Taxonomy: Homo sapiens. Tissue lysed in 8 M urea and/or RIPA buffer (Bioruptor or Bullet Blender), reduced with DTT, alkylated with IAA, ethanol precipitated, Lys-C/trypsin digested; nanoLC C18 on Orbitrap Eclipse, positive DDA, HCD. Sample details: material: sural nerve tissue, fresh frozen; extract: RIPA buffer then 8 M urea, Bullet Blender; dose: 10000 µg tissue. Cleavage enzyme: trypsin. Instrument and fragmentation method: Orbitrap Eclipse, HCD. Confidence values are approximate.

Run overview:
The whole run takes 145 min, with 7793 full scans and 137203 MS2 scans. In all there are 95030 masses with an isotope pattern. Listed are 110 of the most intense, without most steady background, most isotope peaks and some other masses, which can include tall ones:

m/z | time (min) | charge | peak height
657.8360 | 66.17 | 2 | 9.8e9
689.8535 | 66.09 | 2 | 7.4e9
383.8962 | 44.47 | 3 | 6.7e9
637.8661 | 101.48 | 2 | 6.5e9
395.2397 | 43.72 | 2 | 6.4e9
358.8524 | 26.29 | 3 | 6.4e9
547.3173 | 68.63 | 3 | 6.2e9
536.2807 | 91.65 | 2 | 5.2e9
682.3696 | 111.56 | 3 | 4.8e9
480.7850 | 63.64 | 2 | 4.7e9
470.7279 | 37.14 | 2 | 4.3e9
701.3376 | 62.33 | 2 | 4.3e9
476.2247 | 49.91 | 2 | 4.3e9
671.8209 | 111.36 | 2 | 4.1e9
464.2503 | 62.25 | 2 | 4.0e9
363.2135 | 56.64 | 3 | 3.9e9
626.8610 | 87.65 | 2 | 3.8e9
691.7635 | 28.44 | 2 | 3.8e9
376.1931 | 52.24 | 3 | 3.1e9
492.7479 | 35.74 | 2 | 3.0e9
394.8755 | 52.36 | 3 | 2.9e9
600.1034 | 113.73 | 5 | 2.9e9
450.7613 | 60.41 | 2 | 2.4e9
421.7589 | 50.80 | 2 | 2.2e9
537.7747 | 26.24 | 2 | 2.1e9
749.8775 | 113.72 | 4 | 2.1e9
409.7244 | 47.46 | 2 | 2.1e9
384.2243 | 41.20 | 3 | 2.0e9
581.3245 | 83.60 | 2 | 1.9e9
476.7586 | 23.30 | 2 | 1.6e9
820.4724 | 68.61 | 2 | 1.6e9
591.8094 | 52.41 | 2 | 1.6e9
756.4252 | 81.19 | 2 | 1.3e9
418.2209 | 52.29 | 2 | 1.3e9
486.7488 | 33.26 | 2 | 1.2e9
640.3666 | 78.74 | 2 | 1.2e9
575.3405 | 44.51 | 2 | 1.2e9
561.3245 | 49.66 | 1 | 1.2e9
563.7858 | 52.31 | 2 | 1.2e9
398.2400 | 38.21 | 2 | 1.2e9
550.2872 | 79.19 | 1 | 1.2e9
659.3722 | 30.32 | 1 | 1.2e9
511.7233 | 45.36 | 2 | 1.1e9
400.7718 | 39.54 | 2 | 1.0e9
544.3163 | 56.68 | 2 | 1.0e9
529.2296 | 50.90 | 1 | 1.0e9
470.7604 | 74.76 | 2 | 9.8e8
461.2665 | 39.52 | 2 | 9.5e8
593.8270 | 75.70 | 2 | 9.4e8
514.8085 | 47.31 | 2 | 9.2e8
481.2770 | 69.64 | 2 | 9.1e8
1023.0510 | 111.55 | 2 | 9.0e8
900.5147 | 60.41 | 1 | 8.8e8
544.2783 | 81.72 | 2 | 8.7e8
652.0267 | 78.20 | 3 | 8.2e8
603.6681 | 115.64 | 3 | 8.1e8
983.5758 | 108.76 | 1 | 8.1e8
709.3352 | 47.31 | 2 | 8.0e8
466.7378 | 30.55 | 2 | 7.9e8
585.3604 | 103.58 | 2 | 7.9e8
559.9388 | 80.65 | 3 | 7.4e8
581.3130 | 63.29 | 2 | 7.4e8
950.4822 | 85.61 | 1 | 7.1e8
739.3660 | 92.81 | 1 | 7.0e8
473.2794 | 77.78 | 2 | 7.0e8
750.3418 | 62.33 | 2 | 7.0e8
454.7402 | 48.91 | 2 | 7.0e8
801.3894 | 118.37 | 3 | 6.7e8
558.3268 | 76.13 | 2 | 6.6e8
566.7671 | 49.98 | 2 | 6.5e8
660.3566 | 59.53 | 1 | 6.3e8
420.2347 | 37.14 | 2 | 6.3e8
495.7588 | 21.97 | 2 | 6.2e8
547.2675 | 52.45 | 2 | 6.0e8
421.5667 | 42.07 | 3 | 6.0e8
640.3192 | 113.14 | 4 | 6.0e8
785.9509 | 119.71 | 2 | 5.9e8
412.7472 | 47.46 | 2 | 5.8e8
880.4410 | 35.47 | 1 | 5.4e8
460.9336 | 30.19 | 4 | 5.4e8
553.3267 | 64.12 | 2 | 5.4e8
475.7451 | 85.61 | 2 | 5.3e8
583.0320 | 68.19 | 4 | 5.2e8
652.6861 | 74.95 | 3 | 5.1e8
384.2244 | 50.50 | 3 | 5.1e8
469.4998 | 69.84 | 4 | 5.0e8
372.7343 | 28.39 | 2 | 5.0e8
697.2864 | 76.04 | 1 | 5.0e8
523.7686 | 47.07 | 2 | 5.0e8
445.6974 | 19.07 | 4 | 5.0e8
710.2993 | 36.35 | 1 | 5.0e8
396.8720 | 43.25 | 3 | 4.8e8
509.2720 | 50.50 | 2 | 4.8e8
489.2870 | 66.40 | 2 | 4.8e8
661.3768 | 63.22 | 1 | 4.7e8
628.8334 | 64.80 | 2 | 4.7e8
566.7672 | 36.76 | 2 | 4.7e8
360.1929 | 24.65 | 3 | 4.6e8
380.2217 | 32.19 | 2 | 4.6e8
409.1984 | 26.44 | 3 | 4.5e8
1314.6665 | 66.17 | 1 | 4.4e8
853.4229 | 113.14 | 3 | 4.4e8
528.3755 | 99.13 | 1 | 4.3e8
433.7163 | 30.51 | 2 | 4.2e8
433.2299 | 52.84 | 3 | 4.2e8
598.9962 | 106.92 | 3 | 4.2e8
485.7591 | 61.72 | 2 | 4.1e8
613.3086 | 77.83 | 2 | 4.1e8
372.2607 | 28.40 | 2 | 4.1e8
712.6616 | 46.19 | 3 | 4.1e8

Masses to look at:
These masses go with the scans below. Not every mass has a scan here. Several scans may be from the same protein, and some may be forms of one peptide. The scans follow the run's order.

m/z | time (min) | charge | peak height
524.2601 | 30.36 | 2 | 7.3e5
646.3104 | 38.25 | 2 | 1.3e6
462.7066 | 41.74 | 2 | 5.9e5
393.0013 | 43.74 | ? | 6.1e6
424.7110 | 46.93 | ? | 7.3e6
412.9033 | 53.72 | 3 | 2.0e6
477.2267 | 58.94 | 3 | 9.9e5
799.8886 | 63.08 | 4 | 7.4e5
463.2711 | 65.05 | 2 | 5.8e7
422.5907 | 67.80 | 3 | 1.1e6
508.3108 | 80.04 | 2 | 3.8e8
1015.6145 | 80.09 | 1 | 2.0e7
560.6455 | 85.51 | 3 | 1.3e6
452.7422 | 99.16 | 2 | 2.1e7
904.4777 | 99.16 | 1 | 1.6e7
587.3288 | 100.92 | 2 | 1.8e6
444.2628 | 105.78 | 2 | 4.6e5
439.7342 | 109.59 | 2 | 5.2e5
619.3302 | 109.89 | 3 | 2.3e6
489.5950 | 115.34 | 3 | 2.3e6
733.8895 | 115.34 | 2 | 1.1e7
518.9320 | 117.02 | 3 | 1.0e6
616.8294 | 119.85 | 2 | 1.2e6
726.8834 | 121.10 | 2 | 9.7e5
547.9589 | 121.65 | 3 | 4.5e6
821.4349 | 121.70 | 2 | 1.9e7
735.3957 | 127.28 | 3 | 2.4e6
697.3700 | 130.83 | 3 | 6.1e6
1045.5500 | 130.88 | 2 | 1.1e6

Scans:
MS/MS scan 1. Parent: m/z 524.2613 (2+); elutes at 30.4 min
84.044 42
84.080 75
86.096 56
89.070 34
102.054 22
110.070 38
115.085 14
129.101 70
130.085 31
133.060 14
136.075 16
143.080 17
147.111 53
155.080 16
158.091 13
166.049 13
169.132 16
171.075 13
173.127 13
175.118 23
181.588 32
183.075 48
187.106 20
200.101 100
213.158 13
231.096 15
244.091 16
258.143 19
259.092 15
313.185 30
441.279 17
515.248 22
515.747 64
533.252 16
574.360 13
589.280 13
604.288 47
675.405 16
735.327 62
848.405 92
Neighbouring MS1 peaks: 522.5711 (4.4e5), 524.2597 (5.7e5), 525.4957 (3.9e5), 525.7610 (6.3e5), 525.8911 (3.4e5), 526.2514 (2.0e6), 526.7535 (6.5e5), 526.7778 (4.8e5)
Ions assigned: 200.101: b2+; 848.405: y7+; 84.080: imm. K-NH3; 129.101: y1-H2O+; 515.747: parent-NH3++; 735.327: y6+; 86.096: imm. L/I; 147.111: y1+; 183.075: b2-NH3+; 604.288: y5+; 84.044: imm. E-H2O; 130.085: y1-NH3+; 313.185: b3+; 515.248: parent-H2O++; 102.054: imm. E; 258.143: y2-H2O+; 533.252: y4+
ID: AQLMAEQEK
Assignment confidence: 0.99
Runners-up: n/a
Source protein: Guanylate-binding protein 2 (GBP2, P32456)

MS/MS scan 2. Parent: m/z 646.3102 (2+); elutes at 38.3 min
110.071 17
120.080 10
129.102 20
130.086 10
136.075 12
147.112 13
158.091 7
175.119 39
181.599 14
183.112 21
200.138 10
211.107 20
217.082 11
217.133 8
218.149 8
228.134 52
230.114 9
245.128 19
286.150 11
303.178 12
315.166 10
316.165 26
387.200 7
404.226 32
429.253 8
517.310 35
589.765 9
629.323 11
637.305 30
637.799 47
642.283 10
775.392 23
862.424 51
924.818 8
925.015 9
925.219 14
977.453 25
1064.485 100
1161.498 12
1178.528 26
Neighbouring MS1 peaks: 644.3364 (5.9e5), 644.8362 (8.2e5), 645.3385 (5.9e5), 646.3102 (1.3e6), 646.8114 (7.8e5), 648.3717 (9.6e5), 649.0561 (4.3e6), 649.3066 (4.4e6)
Ions assigned: 1064.485: y9+; 228.134: b2+; 862.424: y7+; 637.799: parent-NH3++; 175.119: y1+; 517.310: y4+; 404.226: y3+; 637.305: parent-H2O++; 1178.528: y10+; 977.453: y8+; 775.392: y6+; 211.107: b2-NH3+; 1161.498: y10-NH3+; 303.178: y2+; 286.150: y2-NH3+; 629.323: y5-NH3+; 217.082: int SE; 315.166: b3+; 200.138: a2+; 230.114: int TQ; 589.765: y10++; 387.200: y3-NH3+; 158.091: y1-NH3+
ID: INSDSEELTQR
Assignment confidence: 0.99
Runners-up: n/a
Source protein: Utrophin (UTRN, P46939)

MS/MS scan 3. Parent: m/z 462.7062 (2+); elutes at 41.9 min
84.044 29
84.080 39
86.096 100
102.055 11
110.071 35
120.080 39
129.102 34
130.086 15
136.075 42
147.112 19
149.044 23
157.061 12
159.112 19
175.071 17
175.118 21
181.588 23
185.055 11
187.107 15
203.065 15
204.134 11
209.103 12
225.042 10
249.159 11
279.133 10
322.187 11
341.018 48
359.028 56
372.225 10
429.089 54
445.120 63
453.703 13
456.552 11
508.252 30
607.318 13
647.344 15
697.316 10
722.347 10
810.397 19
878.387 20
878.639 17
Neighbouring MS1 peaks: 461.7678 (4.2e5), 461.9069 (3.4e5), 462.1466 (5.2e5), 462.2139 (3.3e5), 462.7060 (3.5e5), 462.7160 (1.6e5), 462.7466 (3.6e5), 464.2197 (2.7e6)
Ions assigned: 120.080: imm. F; 508.252: y4+; 84.044: imm. E-H2O; 175.118: y1+; 175.071: a2+; 203.065: b2+; 453.703: parent-H2O++; 607.318: y5+; 322.187: y2+; 185.055: b2-H2O+; 102.055: imm. E; 722.347: y6+
ID: DSDVGEFR
Assignment confidence: 0.90
Runners-up: n/a
Source protein: HLA class II histocompatibility antigen, DRB1 beta chain (HLA-DRB1, P01911) (or a close relative)

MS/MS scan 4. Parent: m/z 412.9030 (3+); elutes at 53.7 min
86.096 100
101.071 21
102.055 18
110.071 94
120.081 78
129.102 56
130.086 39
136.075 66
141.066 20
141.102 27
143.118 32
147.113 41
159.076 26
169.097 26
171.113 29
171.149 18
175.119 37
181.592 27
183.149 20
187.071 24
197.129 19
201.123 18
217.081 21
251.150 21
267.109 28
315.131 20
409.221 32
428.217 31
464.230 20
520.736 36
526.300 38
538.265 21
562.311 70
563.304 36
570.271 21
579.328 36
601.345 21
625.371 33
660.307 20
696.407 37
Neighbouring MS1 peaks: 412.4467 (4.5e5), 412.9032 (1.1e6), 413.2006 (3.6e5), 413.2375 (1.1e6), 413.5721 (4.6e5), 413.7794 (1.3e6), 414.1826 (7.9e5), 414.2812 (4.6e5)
Ions assigned: 86.096: imm. L/I; 110.071: imm. H; 562.311: y10++; 129.102: y1-H2O+; 147.113: y1+; 130.086: y1-NH3+; 526.300: y4+; 696.407: y6+; 625.371: y5+; 143.118: a2+; 428.217: b4+; 171.113: b2+; 101.071: imm. Q; 315.131: int GEQ; 102.055: imm. E
ID: LGEQIAVIHEK
Assignment confidence: 0.99
Runners-up: n/a
Source protein: Utrophin (UTRN, P46939)

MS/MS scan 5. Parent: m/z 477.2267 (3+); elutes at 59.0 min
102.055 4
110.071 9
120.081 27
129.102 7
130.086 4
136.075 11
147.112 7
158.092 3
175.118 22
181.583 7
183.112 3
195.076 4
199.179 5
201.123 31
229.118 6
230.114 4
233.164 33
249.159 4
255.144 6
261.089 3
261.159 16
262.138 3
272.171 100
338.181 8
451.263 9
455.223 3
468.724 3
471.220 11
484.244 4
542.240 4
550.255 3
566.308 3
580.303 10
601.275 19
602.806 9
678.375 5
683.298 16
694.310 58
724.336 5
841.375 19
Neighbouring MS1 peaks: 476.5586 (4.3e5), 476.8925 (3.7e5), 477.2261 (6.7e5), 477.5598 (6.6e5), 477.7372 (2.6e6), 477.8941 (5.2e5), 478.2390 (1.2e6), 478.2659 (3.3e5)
Ions assigned: 201.123: a2+; 601.275: y10++; 471.220: parent-H2O+++; 110.071: imm. H; 129.102: y1-H2O+; 147.112: y1+; 229.118: b2+; 542.240: b9++; 102.055: imm. E; 130.086: y1-NH3+
ID: DLTQEMEVHAEK
Assignment confidence: 0.90
Runners-up: n/a
Source protein: Utrophin (UTRN, P46939)

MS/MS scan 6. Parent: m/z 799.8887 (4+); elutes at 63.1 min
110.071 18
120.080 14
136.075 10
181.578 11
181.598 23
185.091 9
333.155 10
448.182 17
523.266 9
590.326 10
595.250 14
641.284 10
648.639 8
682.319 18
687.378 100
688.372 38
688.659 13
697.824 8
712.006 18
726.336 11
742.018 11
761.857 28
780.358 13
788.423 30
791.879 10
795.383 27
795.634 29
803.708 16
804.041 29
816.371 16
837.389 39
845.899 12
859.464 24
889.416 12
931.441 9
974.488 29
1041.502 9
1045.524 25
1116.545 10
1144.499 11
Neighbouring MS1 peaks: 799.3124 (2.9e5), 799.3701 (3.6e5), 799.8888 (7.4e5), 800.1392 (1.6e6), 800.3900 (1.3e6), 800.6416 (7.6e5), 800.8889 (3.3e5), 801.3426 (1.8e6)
Ions assigned: 687.378: y7+; 837.389: b27+++; 788.423: y8+; 795.634: parent-NH3++++; 804.041: b26+++ isotope; 974.488: y10+; 761.857: b16++; 795.383: parent-H2O++++; 1045.524: y11+; 859.464: y9+; 110.071: imm. H; 803.708: b26+++; 816.371: b8+; 889.416: b19++; 845.899: b18++; 726.336: b15++; 1144.499: b12+; 641.284: b13++; 590.326: y6+; 185.091: int PS; 523.266: y11++; 697.824: b14++
ID: SDSRPAMAPGSSHLGAPASTTTAADATPSGSLAR
Assignment confidence: 0.90
Runners-up: n/a
Source protein: Coronin-1B (CORO1B, Q9BR76)

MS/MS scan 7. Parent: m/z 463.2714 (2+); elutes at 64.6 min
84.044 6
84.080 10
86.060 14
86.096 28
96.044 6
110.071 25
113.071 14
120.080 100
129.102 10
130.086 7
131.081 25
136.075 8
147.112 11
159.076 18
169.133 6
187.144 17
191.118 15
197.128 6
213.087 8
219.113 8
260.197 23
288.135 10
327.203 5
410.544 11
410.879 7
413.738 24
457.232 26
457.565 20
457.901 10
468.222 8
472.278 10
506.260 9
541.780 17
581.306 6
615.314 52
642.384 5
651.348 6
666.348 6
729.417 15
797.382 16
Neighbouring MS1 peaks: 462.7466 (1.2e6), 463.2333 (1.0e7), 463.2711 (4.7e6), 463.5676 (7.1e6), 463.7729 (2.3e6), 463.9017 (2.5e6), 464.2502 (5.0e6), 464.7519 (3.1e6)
Ions assigned: 86.096: imm. L/I; 413.738: y8++; 260.197: y2+; 729.417: y7+; 147.112: y1+; 129.102: y1-H2O+; 472.278: y4+; 84.080: imm. K-NH3; 130.086: y1-NH3+; 197.128: b2+; 666.348: b7+; 169.133: a2+; 642.384: y6+
ID: VPSGLPDLK
Assignment confidence: 0.99
Runners-up: n/a
Source protein: Biglycan (BGN, P21810)

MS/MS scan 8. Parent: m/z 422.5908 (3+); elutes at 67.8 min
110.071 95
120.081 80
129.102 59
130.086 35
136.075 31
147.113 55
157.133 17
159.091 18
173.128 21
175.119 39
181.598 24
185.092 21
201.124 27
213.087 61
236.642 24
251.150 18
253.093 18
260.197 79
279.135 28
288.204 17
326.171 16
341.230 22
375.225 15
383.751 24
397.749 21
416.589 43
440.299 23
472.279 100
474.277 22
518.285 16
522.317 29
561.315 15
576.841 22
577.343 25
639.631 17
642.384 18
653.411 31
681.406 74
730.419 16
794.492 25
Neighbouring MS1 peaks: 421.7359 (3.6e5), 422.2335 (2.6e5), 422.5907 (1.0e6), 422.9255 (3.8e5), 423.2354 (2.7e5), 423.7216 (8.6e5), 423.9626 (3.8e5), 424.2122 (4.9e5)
Relative to scan 7, this peptide measures about 340.22 Da heavier. The peaks in common include that scan's y1+, y2+, y4+ and y6+.
Ions assigned: 472.279: y4+; 260.197: y2+; 681.406: b7+; 213.087: int PD; 129.102: y1-H2O+; 147.113: y1+; 416.589: parent-H2O+++; 130.086: y1-NH3+; 653.411: a7+; 577.343: y11++ isotope; 794.492: b8+; 236.642: y4++; 440.299: b4+; 576.841: y11++; 341.230: b3+; 397.749: b8++; 185.092: int PS; 642.384: y6+; 157.133: a2+; 326.171: int LPD; 375.225: y3+
ID: LARVPSGLPDLK
Assignment confidence: 0.99
Runners-up: n/a
Source protein: Biglycan (BGN, P21810)

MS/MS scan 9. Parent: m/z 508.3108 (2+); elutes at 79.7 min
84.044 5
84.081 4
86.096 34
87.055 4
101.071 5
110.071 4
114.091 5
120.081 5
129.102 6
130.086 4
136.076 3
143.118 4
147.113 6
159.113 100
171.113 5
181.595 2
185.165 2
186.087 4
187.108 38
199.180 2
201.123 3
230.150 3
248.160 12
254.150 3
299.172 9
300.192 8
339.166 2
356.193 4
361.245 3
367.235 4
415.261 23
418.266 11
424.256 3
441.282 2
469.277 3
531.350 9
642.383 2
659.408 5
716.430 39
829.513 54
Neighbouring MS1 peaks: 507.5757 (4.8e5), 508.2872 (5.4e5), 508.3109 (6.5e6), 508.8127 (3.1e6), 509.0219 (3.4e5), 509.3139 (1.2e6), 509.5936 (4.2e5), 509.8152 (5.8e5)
Ions assigned: 159.113: a2+; 829.513: y8+; 716.430: y7+; 187.108: b2+; 86.096: imm. L/I; 415.261: y8++; 248.160: y2+; 418.266: y4+; 299.172: int LGQ; 531.350: y5+; 300.192: b3+; 147.113: y1+; 129.102: y1-H2O+; 659.408: y6+; 171.113: int LG; 101.071: imm. Q; 84.044: imm. Q-NH3; 84.081: imm. K-NH3; 143.118: int LG-CO; 356.193: int GQLG; 130.086: y1-NH3+; 186.087: int GQ; 230.150: y2-H2O+; 361.245: y3+; 642.383: y6-NH3+
ID: SVLGQLGITK
Assignment confidence: 0.99
Runners-up: n/a
Source protein: Alpha-1-antitrypsin (SERPINA1, P01009)

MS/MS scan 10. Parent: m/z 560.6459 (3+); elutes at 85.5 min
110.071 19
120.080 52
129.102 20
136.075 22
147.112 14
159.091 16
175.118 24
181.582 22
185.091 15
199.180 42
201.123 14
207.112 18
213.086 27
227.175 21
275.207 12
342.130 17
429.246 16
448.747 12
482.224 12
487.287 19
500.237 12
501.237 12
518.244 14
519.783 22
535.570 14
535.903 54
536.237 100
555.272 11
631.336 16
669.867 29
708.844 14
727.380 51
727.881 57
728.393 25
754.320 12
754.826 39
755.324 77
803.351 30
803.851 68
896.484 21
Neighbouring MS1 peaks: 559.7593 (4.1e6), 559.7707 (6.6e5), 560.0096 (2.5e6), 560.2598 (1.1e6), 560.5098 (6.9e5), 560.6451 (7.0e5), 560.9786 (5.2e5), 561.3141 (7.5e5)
Ions assigned: 727.881: y13++ isotope; 727.380: y13++; 199.180: a2+; 669.867: y12++; 227.175: b2+; 129.102: y1-H2O+; 487.287: y4+; 147.112: y1+; 275.207: y2+
ID: LLDPEDVAVQLPDKK
Assignment confidence: 0.90
Runners-up: n/a
Source protein: Utrophin (UTRN, P46939)

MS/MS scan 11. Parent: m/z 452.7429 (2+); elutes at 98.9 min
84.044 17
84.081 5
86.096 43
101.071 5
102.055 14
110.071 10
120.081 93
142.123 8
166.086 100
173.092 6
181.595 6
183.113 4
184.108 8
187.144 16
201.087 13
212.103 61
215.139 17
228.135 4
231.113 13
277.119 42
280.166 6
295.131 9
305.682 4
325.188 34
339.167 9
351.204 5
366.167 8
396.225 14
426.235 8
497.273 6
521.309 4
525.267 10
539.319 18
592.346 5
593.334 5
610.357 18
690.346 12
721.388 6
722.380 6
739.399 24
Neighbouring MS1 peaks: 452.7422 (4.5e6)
Ions assigned: 166.086: y1+; 120.081: imm. F; 212.103: int PN; 86.096: imm. L/I; 277.119: y2-H2O+; 325.188: int PNL; 739.399: b7+; 539.319: b5+; 610.357: b6+; 215.139: b2+; 84.044: imm. E-H2O; 187.144: a2+; 102.055: imm. E; 396.225: int PNLA; 201.087: int AE; 690.346: y6+; 525.267: int PNLAE; 295.131: y2+; 184.108: int PN-CO; 366.167: y3+; 426.235: b4+; 173.092: int AE-CO; 721.388: b7-H2O+; 592.346: b6-H2O+; 593.334: b6-NH3+; 228.135: int NL; 521.309: b5-H2O+
ID: ITPNLAEF
Assignment confidence: 0.98
Runners-up: n/a
Source protein: Alpha-1-antitrypsin (SERPINA1, P01009)

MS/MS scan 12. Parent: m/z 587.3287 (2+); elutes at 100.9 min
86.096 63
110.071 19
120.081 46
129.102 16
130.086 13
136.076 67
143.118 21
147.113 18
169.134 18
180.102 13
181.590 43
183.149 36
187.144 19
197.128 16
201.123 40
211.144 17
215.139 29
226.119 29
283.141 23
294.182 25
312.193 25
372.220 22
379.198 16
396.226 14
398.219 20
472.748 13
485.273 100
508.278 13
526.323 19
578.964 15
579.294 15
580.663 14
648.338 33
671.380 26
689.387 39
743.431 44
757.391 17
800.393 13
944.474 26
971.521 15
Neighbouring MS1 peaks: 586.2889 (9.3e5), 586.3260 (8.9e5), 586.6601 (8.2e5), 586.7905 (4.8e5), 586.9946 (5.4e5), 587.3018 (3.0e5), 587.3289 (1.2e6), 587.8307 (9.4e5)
Ions assigned: 485.273: y5+; 136.076: imm. Y; 86.096: imm. L/I; 689.387: b6+; 183.149: int PI-CO; 648.338: y6+; 226.119: int PQ; 215.139: b2+; 671.380: b6-H2O+; 294.182: b3-H2O+; 312.193: b3+; 283.141: int PQG; 526.323: b5+; 187.144: a2+; 211.144: int PI; 197.128: b2-H2O+; 971.521: b9+; 396.226: int PQGL
ID: LTPITYPQGLA
Assignment confidence: 0.99
Runners-up: n/a
Source protein: Ras-related C3 botulinum toxin substrate 1 (RAC1, P63000)

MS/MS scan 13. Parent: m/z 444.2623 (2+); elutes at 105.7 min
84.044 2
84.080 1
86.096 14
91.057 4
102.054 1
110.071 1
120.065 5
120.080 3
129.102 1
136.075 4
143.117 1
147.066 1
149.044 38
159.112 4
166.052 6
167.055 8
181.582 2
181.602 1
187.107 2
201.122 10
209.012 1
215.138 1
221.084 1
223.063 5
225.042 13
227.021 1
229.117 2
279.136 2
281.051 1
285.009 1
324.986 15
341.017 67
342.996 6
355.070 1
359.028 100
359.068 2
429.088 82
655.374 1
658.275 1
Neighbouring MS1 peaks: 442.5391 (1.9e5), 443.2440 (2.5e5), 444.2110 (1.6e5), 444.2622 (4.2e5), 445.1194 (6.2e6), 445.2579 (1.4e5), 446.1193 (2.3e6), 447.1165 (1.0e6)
Ions assigned: 86.096: imm. L/I; 120.065: y1+; 159.112: a2+; 84.044: imm. Q-NH3; 187.107: b2+; 215.138: y2-H2O+; 102.054: y1-H2O+; 655.374: b7+
ID: SVLGQLGIT
Assignment confidence: 0.45
Runners-up: n/a
Source protein: Alpha-1-antitrypsin (SERPINA1, P01009), if the peptide is right

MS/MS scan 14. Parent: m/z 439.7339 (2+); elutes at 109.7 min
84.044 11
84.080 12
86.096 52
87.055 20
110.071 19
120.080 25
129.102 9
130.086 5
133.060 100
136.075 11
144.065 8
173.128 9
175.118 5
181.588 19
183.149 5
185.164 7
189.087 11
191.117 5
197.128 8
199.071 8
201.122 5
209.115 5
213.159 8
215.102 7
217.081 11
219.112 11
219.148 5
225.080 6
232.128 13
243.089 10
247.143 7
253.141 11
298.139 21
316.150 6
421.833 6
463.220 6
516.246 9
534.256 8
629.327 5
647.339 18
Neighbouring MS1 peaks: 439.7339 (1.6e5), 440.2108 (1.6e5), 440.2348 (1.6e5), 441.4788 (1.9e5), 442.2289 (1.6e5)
Ions assigned: 133.060: y1+; 86.096: imm. L/I; 120.080: imm. F; 298.139: b3-H2O+; 87.055: imm. N; 647.339: b6+; 232.128: y2+; 219.112: int FA; 189.087: a2+; 217.081: b2+; 516.246: b5-H2O+; 173.128: int TV-CO; 213.159: int LV; 534.256: b5+; 199.071: b2-H2O+; 247.143: int VF; 185.164: int LV-CO; 215.102: y2-NH3+; 463.220: b4+; 316.150: b3+; 629.327: b6-H2O+; 191.117: int FA-CO; 201.122: int TV; 219.148: int VF-CO
ID: DTVFALVN
Assignment confidence: 0.99
Runners-up: n/a
Source protein: Alpha-1-antitrypsin (SERPINA1, P01009)

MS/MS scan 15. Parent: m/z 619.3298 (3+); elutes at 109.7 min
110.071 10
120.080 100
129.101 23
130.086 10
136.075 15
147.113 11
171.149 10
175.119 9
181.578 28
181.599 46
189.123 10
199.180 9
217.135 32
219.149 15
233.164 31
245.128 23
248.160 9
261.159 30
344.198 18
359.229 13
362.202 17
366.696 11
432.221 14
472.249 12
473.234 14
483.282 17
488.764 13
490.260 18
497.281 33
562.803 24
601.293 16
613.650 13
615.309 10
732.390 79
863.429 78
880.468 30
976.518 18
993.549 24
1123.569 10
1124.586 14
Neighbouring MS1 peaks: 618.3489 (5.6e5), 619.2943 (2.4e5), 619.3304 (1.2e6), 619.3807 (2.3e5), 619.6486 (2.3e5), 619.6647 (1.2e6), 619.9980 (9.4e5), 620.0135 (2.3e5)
Ions assigned: 120.080: imm. F; 732.390: y6+; 863.429: y7+; 497.281: b8++; 217.135: int PF-CO; 233.164: int FL-CO; 261.159: int FL; 880.468: b7+; 993.549: b8+; 562.803: b9++; 245.128: int PF; 129.101: y1-H2O+; 976.518: y8+; 490.260: y4+; 344.198: y3-H2O+; 362.202: y3+; 601.293: y5-H2O+; 1124.586: b9+; 473.234: y4-NH3+; 432.221: y7++; 488.764: y8++; 613.650: parent-NH3+++; 472.249: y4-H2O+; 366.696: y6++; 147.113: y1+; 1123.569: y9+; 130.086: y1-NH3+; 248.160: y2+
ID: FNKPFVFLMIEQNTK
Assignment confidence: 0.99
Runners-up: n/a
Source protein: Alpha-1-antitrypsin (SERPINA1, P01009)

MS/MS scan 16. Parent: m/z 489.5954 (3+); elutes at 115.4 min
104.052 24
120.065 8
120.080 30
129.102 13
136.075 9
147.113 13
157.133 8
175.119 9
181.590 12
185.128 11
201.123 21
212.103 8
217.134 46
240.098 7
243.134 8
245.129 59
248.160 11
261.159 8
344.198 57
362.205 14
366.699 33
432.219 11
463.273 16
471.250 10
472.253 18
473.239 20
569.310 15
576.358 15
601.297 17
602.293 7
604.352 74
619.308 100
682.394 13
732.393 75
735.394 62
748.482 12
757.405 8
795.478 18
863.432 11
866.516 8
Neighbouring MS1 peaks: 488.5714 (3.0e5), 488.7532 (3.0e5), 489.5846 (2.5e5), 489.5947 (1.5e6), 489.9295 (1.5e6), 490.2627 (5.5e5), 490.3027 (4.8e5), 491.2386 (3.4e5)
Against scan 15, the neutral mass is about 389.20 Da lighter. Recurring here: scan 15's y1+, y2+, y3+, y6+, y6++, y7+ and y7++. Moved by the same mass: that scan's b8+ to 604.352 (b5+ here), b9+ to 735.394 (b6+ here).
Ions assigned: 619.308: y5+; 732.393: y6+; 604.352: b5+; 735.394: b6+; 245.129: b2+; 344.198: b3+; 217.134: a2+; 366.699: y6++; 120.080: imm. F; 104.052: imm. M; 473.239: y4-NH3+; 472.253: y4-H2O+; 601.297: y5-H2O+; 576.358: a5+; 362.205: y3+; 129.102: y1-H2O+; 147.113: y1+; 863.432: y7+; 432.219: y7++; 248.160: y2+; 243.134: int IE; 261.159: int FL
ID: PFVFLMIEQNTK
Assignment confidence: 0.99
Runners-up: n/a
Source protein: Alpha-1-antitrypsin (SERPINA1, P01009)

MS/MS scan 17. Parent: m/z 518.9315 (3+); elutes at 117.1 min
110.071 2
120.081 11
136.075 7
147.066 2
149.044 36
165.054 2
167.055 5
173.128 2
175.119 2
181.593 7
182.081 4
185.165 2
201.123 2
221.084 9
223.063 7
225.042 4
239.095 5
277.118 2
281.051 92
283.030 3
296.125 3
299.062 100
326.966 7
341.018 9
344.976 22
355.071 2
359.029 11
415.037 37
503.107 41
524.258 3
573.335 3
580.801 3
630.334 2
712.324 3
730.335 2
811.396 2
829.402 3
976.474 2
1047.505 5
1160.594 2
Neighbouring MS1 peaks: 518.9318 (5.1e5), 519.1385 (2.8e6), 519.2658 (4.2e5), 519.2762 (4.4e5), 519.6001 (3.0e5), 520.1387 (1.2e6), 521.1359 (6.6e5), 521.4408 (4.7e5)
Ions assigned: 120.081: imm. F; 136.075: imm. Y; 1047.505: b9+; 182.081: y1+; 580.801: b10++; 296.125: y2+; 829.402: b7+; 712.324: b6-H2O+; 524.258: b9++; 1160.594: b10+; 811.396: b7-H2O+; 730.335: b6+; 976.474: b8+; 630.334: b11++
ID: ELDRDTVFALVNY
Assignment confidence: 0.90
Runners-up: n/a
Source protein: Alpha-1-antitrypsin (SERPINA1, P01009)

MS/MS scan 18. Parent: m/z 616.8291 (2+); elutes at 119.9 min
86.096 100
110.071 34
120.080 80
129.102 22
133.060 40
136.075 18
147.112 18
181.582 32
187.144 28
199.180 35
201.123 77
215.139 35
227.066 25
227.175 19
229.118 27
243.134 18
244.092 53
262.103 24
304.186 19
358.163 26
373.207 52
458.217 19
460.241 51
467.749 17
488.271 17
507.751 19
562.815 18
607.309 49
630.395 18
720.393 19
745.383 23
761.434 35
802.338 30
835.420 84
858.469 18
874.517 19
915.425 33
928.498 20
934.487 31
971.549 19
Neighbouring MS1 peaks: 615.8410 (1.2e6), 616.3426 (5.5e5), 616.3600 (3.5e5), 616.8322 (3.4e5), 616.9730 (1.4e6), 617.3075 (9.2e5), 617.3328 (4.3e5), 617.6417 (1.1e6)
Ions assigned: 86.096: imm. L/I; 120.080: imm. F; 244.092: y2-H2O+; 133.060: y1+; 358.163: y3-NH3+; 262.103: y2+; 745.383: b7+; 129.102: a2+; 971.549: b9+; 858.469: b8+; 488.271: y4+
ID: VGVQDFVLLEN
Assignment confidence: 0.75
Runners-up: n/a
Source protein: Unconventional myosin-Ic (MYO1C, O00159), if the peptide is right

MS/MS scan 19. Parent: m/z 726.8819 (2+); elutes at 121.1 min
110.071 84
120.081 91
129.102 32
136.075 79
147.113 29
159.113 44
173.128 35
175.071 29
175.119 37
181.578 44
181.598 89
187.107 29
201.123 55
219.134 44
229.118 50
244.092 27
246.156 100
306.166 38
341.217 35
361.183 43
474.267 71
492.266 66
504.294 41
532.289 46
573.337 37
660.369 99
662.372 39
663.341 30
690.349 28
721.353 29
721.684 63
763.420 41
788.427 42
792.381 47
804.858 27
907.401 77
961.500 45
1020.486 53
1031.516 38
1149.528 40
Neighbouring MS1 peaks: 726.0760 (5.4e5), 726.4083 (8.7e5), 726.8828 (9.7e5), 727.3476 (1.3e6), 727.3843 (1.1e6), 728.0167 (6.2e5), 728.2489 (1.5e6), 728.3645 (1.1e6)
Ions assigned: 136.075: imm. Y; 492.266: y5+; 201.123: a2+; 229.118: b2+; 961.500: b9+; 219.134: y2+; 763.420: y8+; 662.372: y7+; 306.166: y3+; 690.349: b6+
ID: IDYANLTGISVSSL
Assignment confidence: 0.90
Runners-up: n/a
Source protein: Unconventional myosin-Ic (MYO1C, O00159)

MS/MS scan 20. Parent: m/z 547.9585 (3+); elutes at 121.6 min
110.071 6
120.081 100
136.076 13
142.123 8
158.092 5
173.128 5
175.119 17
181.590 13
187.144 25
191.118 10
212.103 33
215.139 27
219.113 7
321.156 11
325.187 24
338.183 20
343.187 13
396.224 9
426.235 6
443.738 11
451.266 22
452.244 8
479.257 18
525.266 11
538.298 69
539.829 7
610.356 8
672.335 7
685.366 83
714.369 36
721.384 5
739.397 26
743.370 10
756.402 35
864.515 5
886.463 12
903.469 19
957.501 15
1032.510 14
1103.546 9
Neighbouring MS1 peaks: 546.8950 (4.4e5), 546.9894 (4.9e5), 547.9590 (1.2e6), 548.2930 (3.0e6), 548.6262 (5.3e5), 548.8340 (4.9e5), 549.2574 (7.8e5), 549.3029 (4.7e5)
Against scan 11, the neutral mass is about 737.38 Da heavier. Recurring here: that scan's b2+, b4+, b6+ and b7+. Moved by the same mass: that scan's y1+ to 903.469 (y7+ here), y2+ to 1032.510 (y8+ here), y3+ to 1103.546 (y9+ here).
Ions assigned: 120.081: imm. F; 685.366: y5+; 538.298: y4+; 714.369: y12++; 756.402: y6+; 212.103: int PN; 215.139: b2+; 739.397: b7+; 187.144: a2+; 325.187: int PNL; 451.266: y3+; 338.183: y2+; 903.469: y7+; 175.119: y1+; 957.501: b9+; 1032.510: y8+; 136.076: imm. Y; 343.187: y5++; 886.463: b8+; 525.266: int PNLAE; 321.156: y2-NH3+; 191.118: int FA-CO; 396.224: int PNLA; 1103.546: y9+; 610.356: b6+; 452.244: y7++; 672.335: int PNLAEF; 219.113: int FA; 426.235: b4+; 158.092: y1-NH3+; 721.384: b7-H2O+
ID: ITPNLAEFAFSLYR
Assignment confidence: 0.99
Runners-up: n/a
Source protein: Alpha-1-antitrypsin (SERPINA1, P01009)

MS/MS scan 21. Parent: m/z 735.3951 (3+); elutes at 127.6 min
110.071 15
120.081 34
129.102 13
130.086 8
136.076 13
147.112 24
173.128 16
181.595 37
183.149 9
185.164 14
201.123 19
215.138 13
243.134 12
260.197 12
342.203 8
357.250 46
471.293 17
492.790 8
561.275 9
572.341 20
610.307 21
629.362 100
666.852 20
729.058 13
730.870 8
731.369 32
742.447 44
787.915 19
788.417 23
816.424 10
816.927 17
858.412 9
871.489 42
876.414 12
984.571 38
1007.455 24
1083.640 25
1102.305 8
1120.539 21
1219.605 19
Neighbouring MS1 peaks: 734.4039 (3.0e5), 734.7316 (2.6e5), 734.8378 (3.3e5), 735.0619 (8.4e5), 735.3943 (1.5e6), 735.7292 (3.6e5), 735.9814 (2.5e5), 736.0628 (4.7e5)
Ions assigned: no ion series assigned
ID: no reliable match

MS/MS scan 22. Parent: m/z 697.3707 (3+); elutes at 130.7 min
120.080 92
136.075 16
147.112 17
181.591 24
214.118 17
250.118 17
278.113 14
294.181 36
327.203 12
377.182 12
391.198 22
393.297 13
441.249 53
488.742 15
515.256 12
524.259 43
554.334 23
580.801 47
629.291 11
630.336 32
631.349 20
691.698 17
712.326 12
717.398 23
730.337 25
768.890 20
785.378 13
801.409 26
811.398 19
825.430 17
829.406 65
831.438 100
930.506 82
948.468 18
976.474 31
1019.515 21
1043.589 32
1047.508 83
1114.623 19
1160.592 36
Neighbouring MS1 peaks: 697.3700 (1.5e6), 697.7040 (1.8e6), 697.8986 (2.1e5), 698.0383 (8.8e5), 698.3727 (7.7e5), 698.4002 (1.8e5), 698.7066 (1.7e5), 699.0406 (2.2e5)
Against scan 17, the neutral mass is about 535.32 Da heavier. Shared peaks include that scan's b6+, b7+, b8+, b9+, b9++, b10+, b10++ and b11++. Moved by the same mass: that scan's y1+ to 717.398 (y5+ here), y2+ to 831.438 (y6+ here).
Ions assigned: 831.438: y6+; 120.080: imm. F; 1047.508: b9+; 930.506: y7+; 829.406: b7+; 441.249: y3+; 580.801: b10++; 524.259: b9++; 294.181: y2+; 1160.592: b10+; 630.336: b11++; 1043.589: y8+; 976.474: b8+; 801.409: a7+; 730.337: b6+; 717.398: y5+; 554.334: y4+; 391.198: int NYI; 1019.515: a9+; 631.349: y10++; 768.890: b13++; 811.398: b7-H2O+; 1114.623: y9+; 250.118: int NY-CO; 147.112: y1+; 214.118: int VN; 691.698: parent-NH3+++; 825.430: b14++; 136.075: imm. Y; 488.742: b8++; 278.113: int NY; 712.326: b6-H2O+; 377.182: int VNY; 515.256: b9-H2O++; 327.203: int LVN; 629.291: b5+
ID: ELDRDTVFALVNYIFFK
Assignment confidence: 0.99
Runners-up: n/a
Source protein: Alpha-1-antitrypsin (SERPINA1, P01009)

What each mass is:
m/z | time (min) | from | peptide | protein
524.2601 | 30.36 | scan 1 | AQLMAEQEK | GBP2
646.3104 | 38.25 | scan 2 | INSDSEELTQR | UTRN
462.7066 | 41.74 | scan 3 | DSDVGEFR | HLA-DRB1 (or a close relative)
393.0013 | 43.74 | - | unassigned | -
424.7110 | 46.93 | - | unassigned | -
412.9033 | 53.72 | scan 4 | LGEQIAVIHEK | UTRN
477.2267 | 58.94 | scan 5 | DLTQEMEVHAEK | UTRN
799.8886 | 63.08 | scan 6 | SDSRPAMAPGSSHLGAPASTTTAADATPSGSLAR | CORO1B
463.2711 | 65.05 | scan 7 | VPSGLPDLK | BGN
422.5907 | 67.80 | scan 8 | LARVPSGLPDLK | BGN
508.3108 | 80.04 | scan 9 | SVLGQLGITK | SERPINA1
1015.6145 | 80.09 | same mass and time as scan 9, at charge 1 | SVLGQLGITK | SERPINA1
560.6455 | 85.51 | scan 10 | LLDPEDVAVQLPDKK | UTRN
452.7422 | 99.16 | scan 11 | ITPNLAEF | SERPINA1
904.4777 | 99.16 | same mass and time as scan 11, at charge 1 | ITPNLAEF | SERPINA1
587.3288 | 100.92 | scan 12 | LTPITYPQGLA | RAC1
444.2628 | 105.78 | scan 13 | SVLGQLGIT (only a guess) | SERPINA1, if the peptide is right
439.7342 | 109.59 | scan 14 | DTVFALVN | SERPINA1
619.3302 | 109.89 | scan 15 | FNKPFVFLMIEQNTK | SERPINA1
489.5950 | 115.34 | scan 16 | PFVFLMIEQNTK | SERPINA1
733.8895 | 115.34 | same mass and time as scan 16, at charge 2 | PFVFLMIEQNTK | SERPINA1
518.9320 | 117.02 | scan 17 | ELDRDTVFALVNY | SERPINA1
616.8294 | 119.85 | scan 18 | VGVQDFVLLEN (uncertain) | MYO1C, if the peptide is right
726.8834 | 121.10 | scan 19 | IDYANLTGISVSSL | MYO1C
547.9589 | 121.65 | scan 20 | ITPNLAEFAFSLYR | SERPINA1
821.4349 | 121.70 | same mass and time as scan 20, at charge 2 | ITPNLAEFAFSLYR | SERPINA1
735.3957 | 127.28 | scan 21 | unassigned | -
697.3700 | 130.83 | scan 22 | ELDRDTVFALVNYIFFK | SERPINA1
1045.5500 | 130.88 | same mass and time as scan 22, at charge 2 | ELDRDTVFALVNYIFFK | SERPINA1

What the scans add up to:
- Scans 2, 4, 5 and 10: 4 peptides of Utrophin (UTRN, P46939). These scans cover residues 227-241, 610-620, 1920-1930 and 2124-2135 of its 3433 residues.
- Scans 7 and 8: 2 peptides of Biglycan (BGN, P21810). These scans cover residues 289-300 of its 368 residues.
- Scans 9, 11, 14, 15, 16, 17, 20 and 22: 8 peptides of Alpha-1-antitrypsin (SERPINA1, P01009). These scans cover residues 50-63, 199-215, 325-334 and 390-404 of its 418 residues. Scan 13 may belong here too.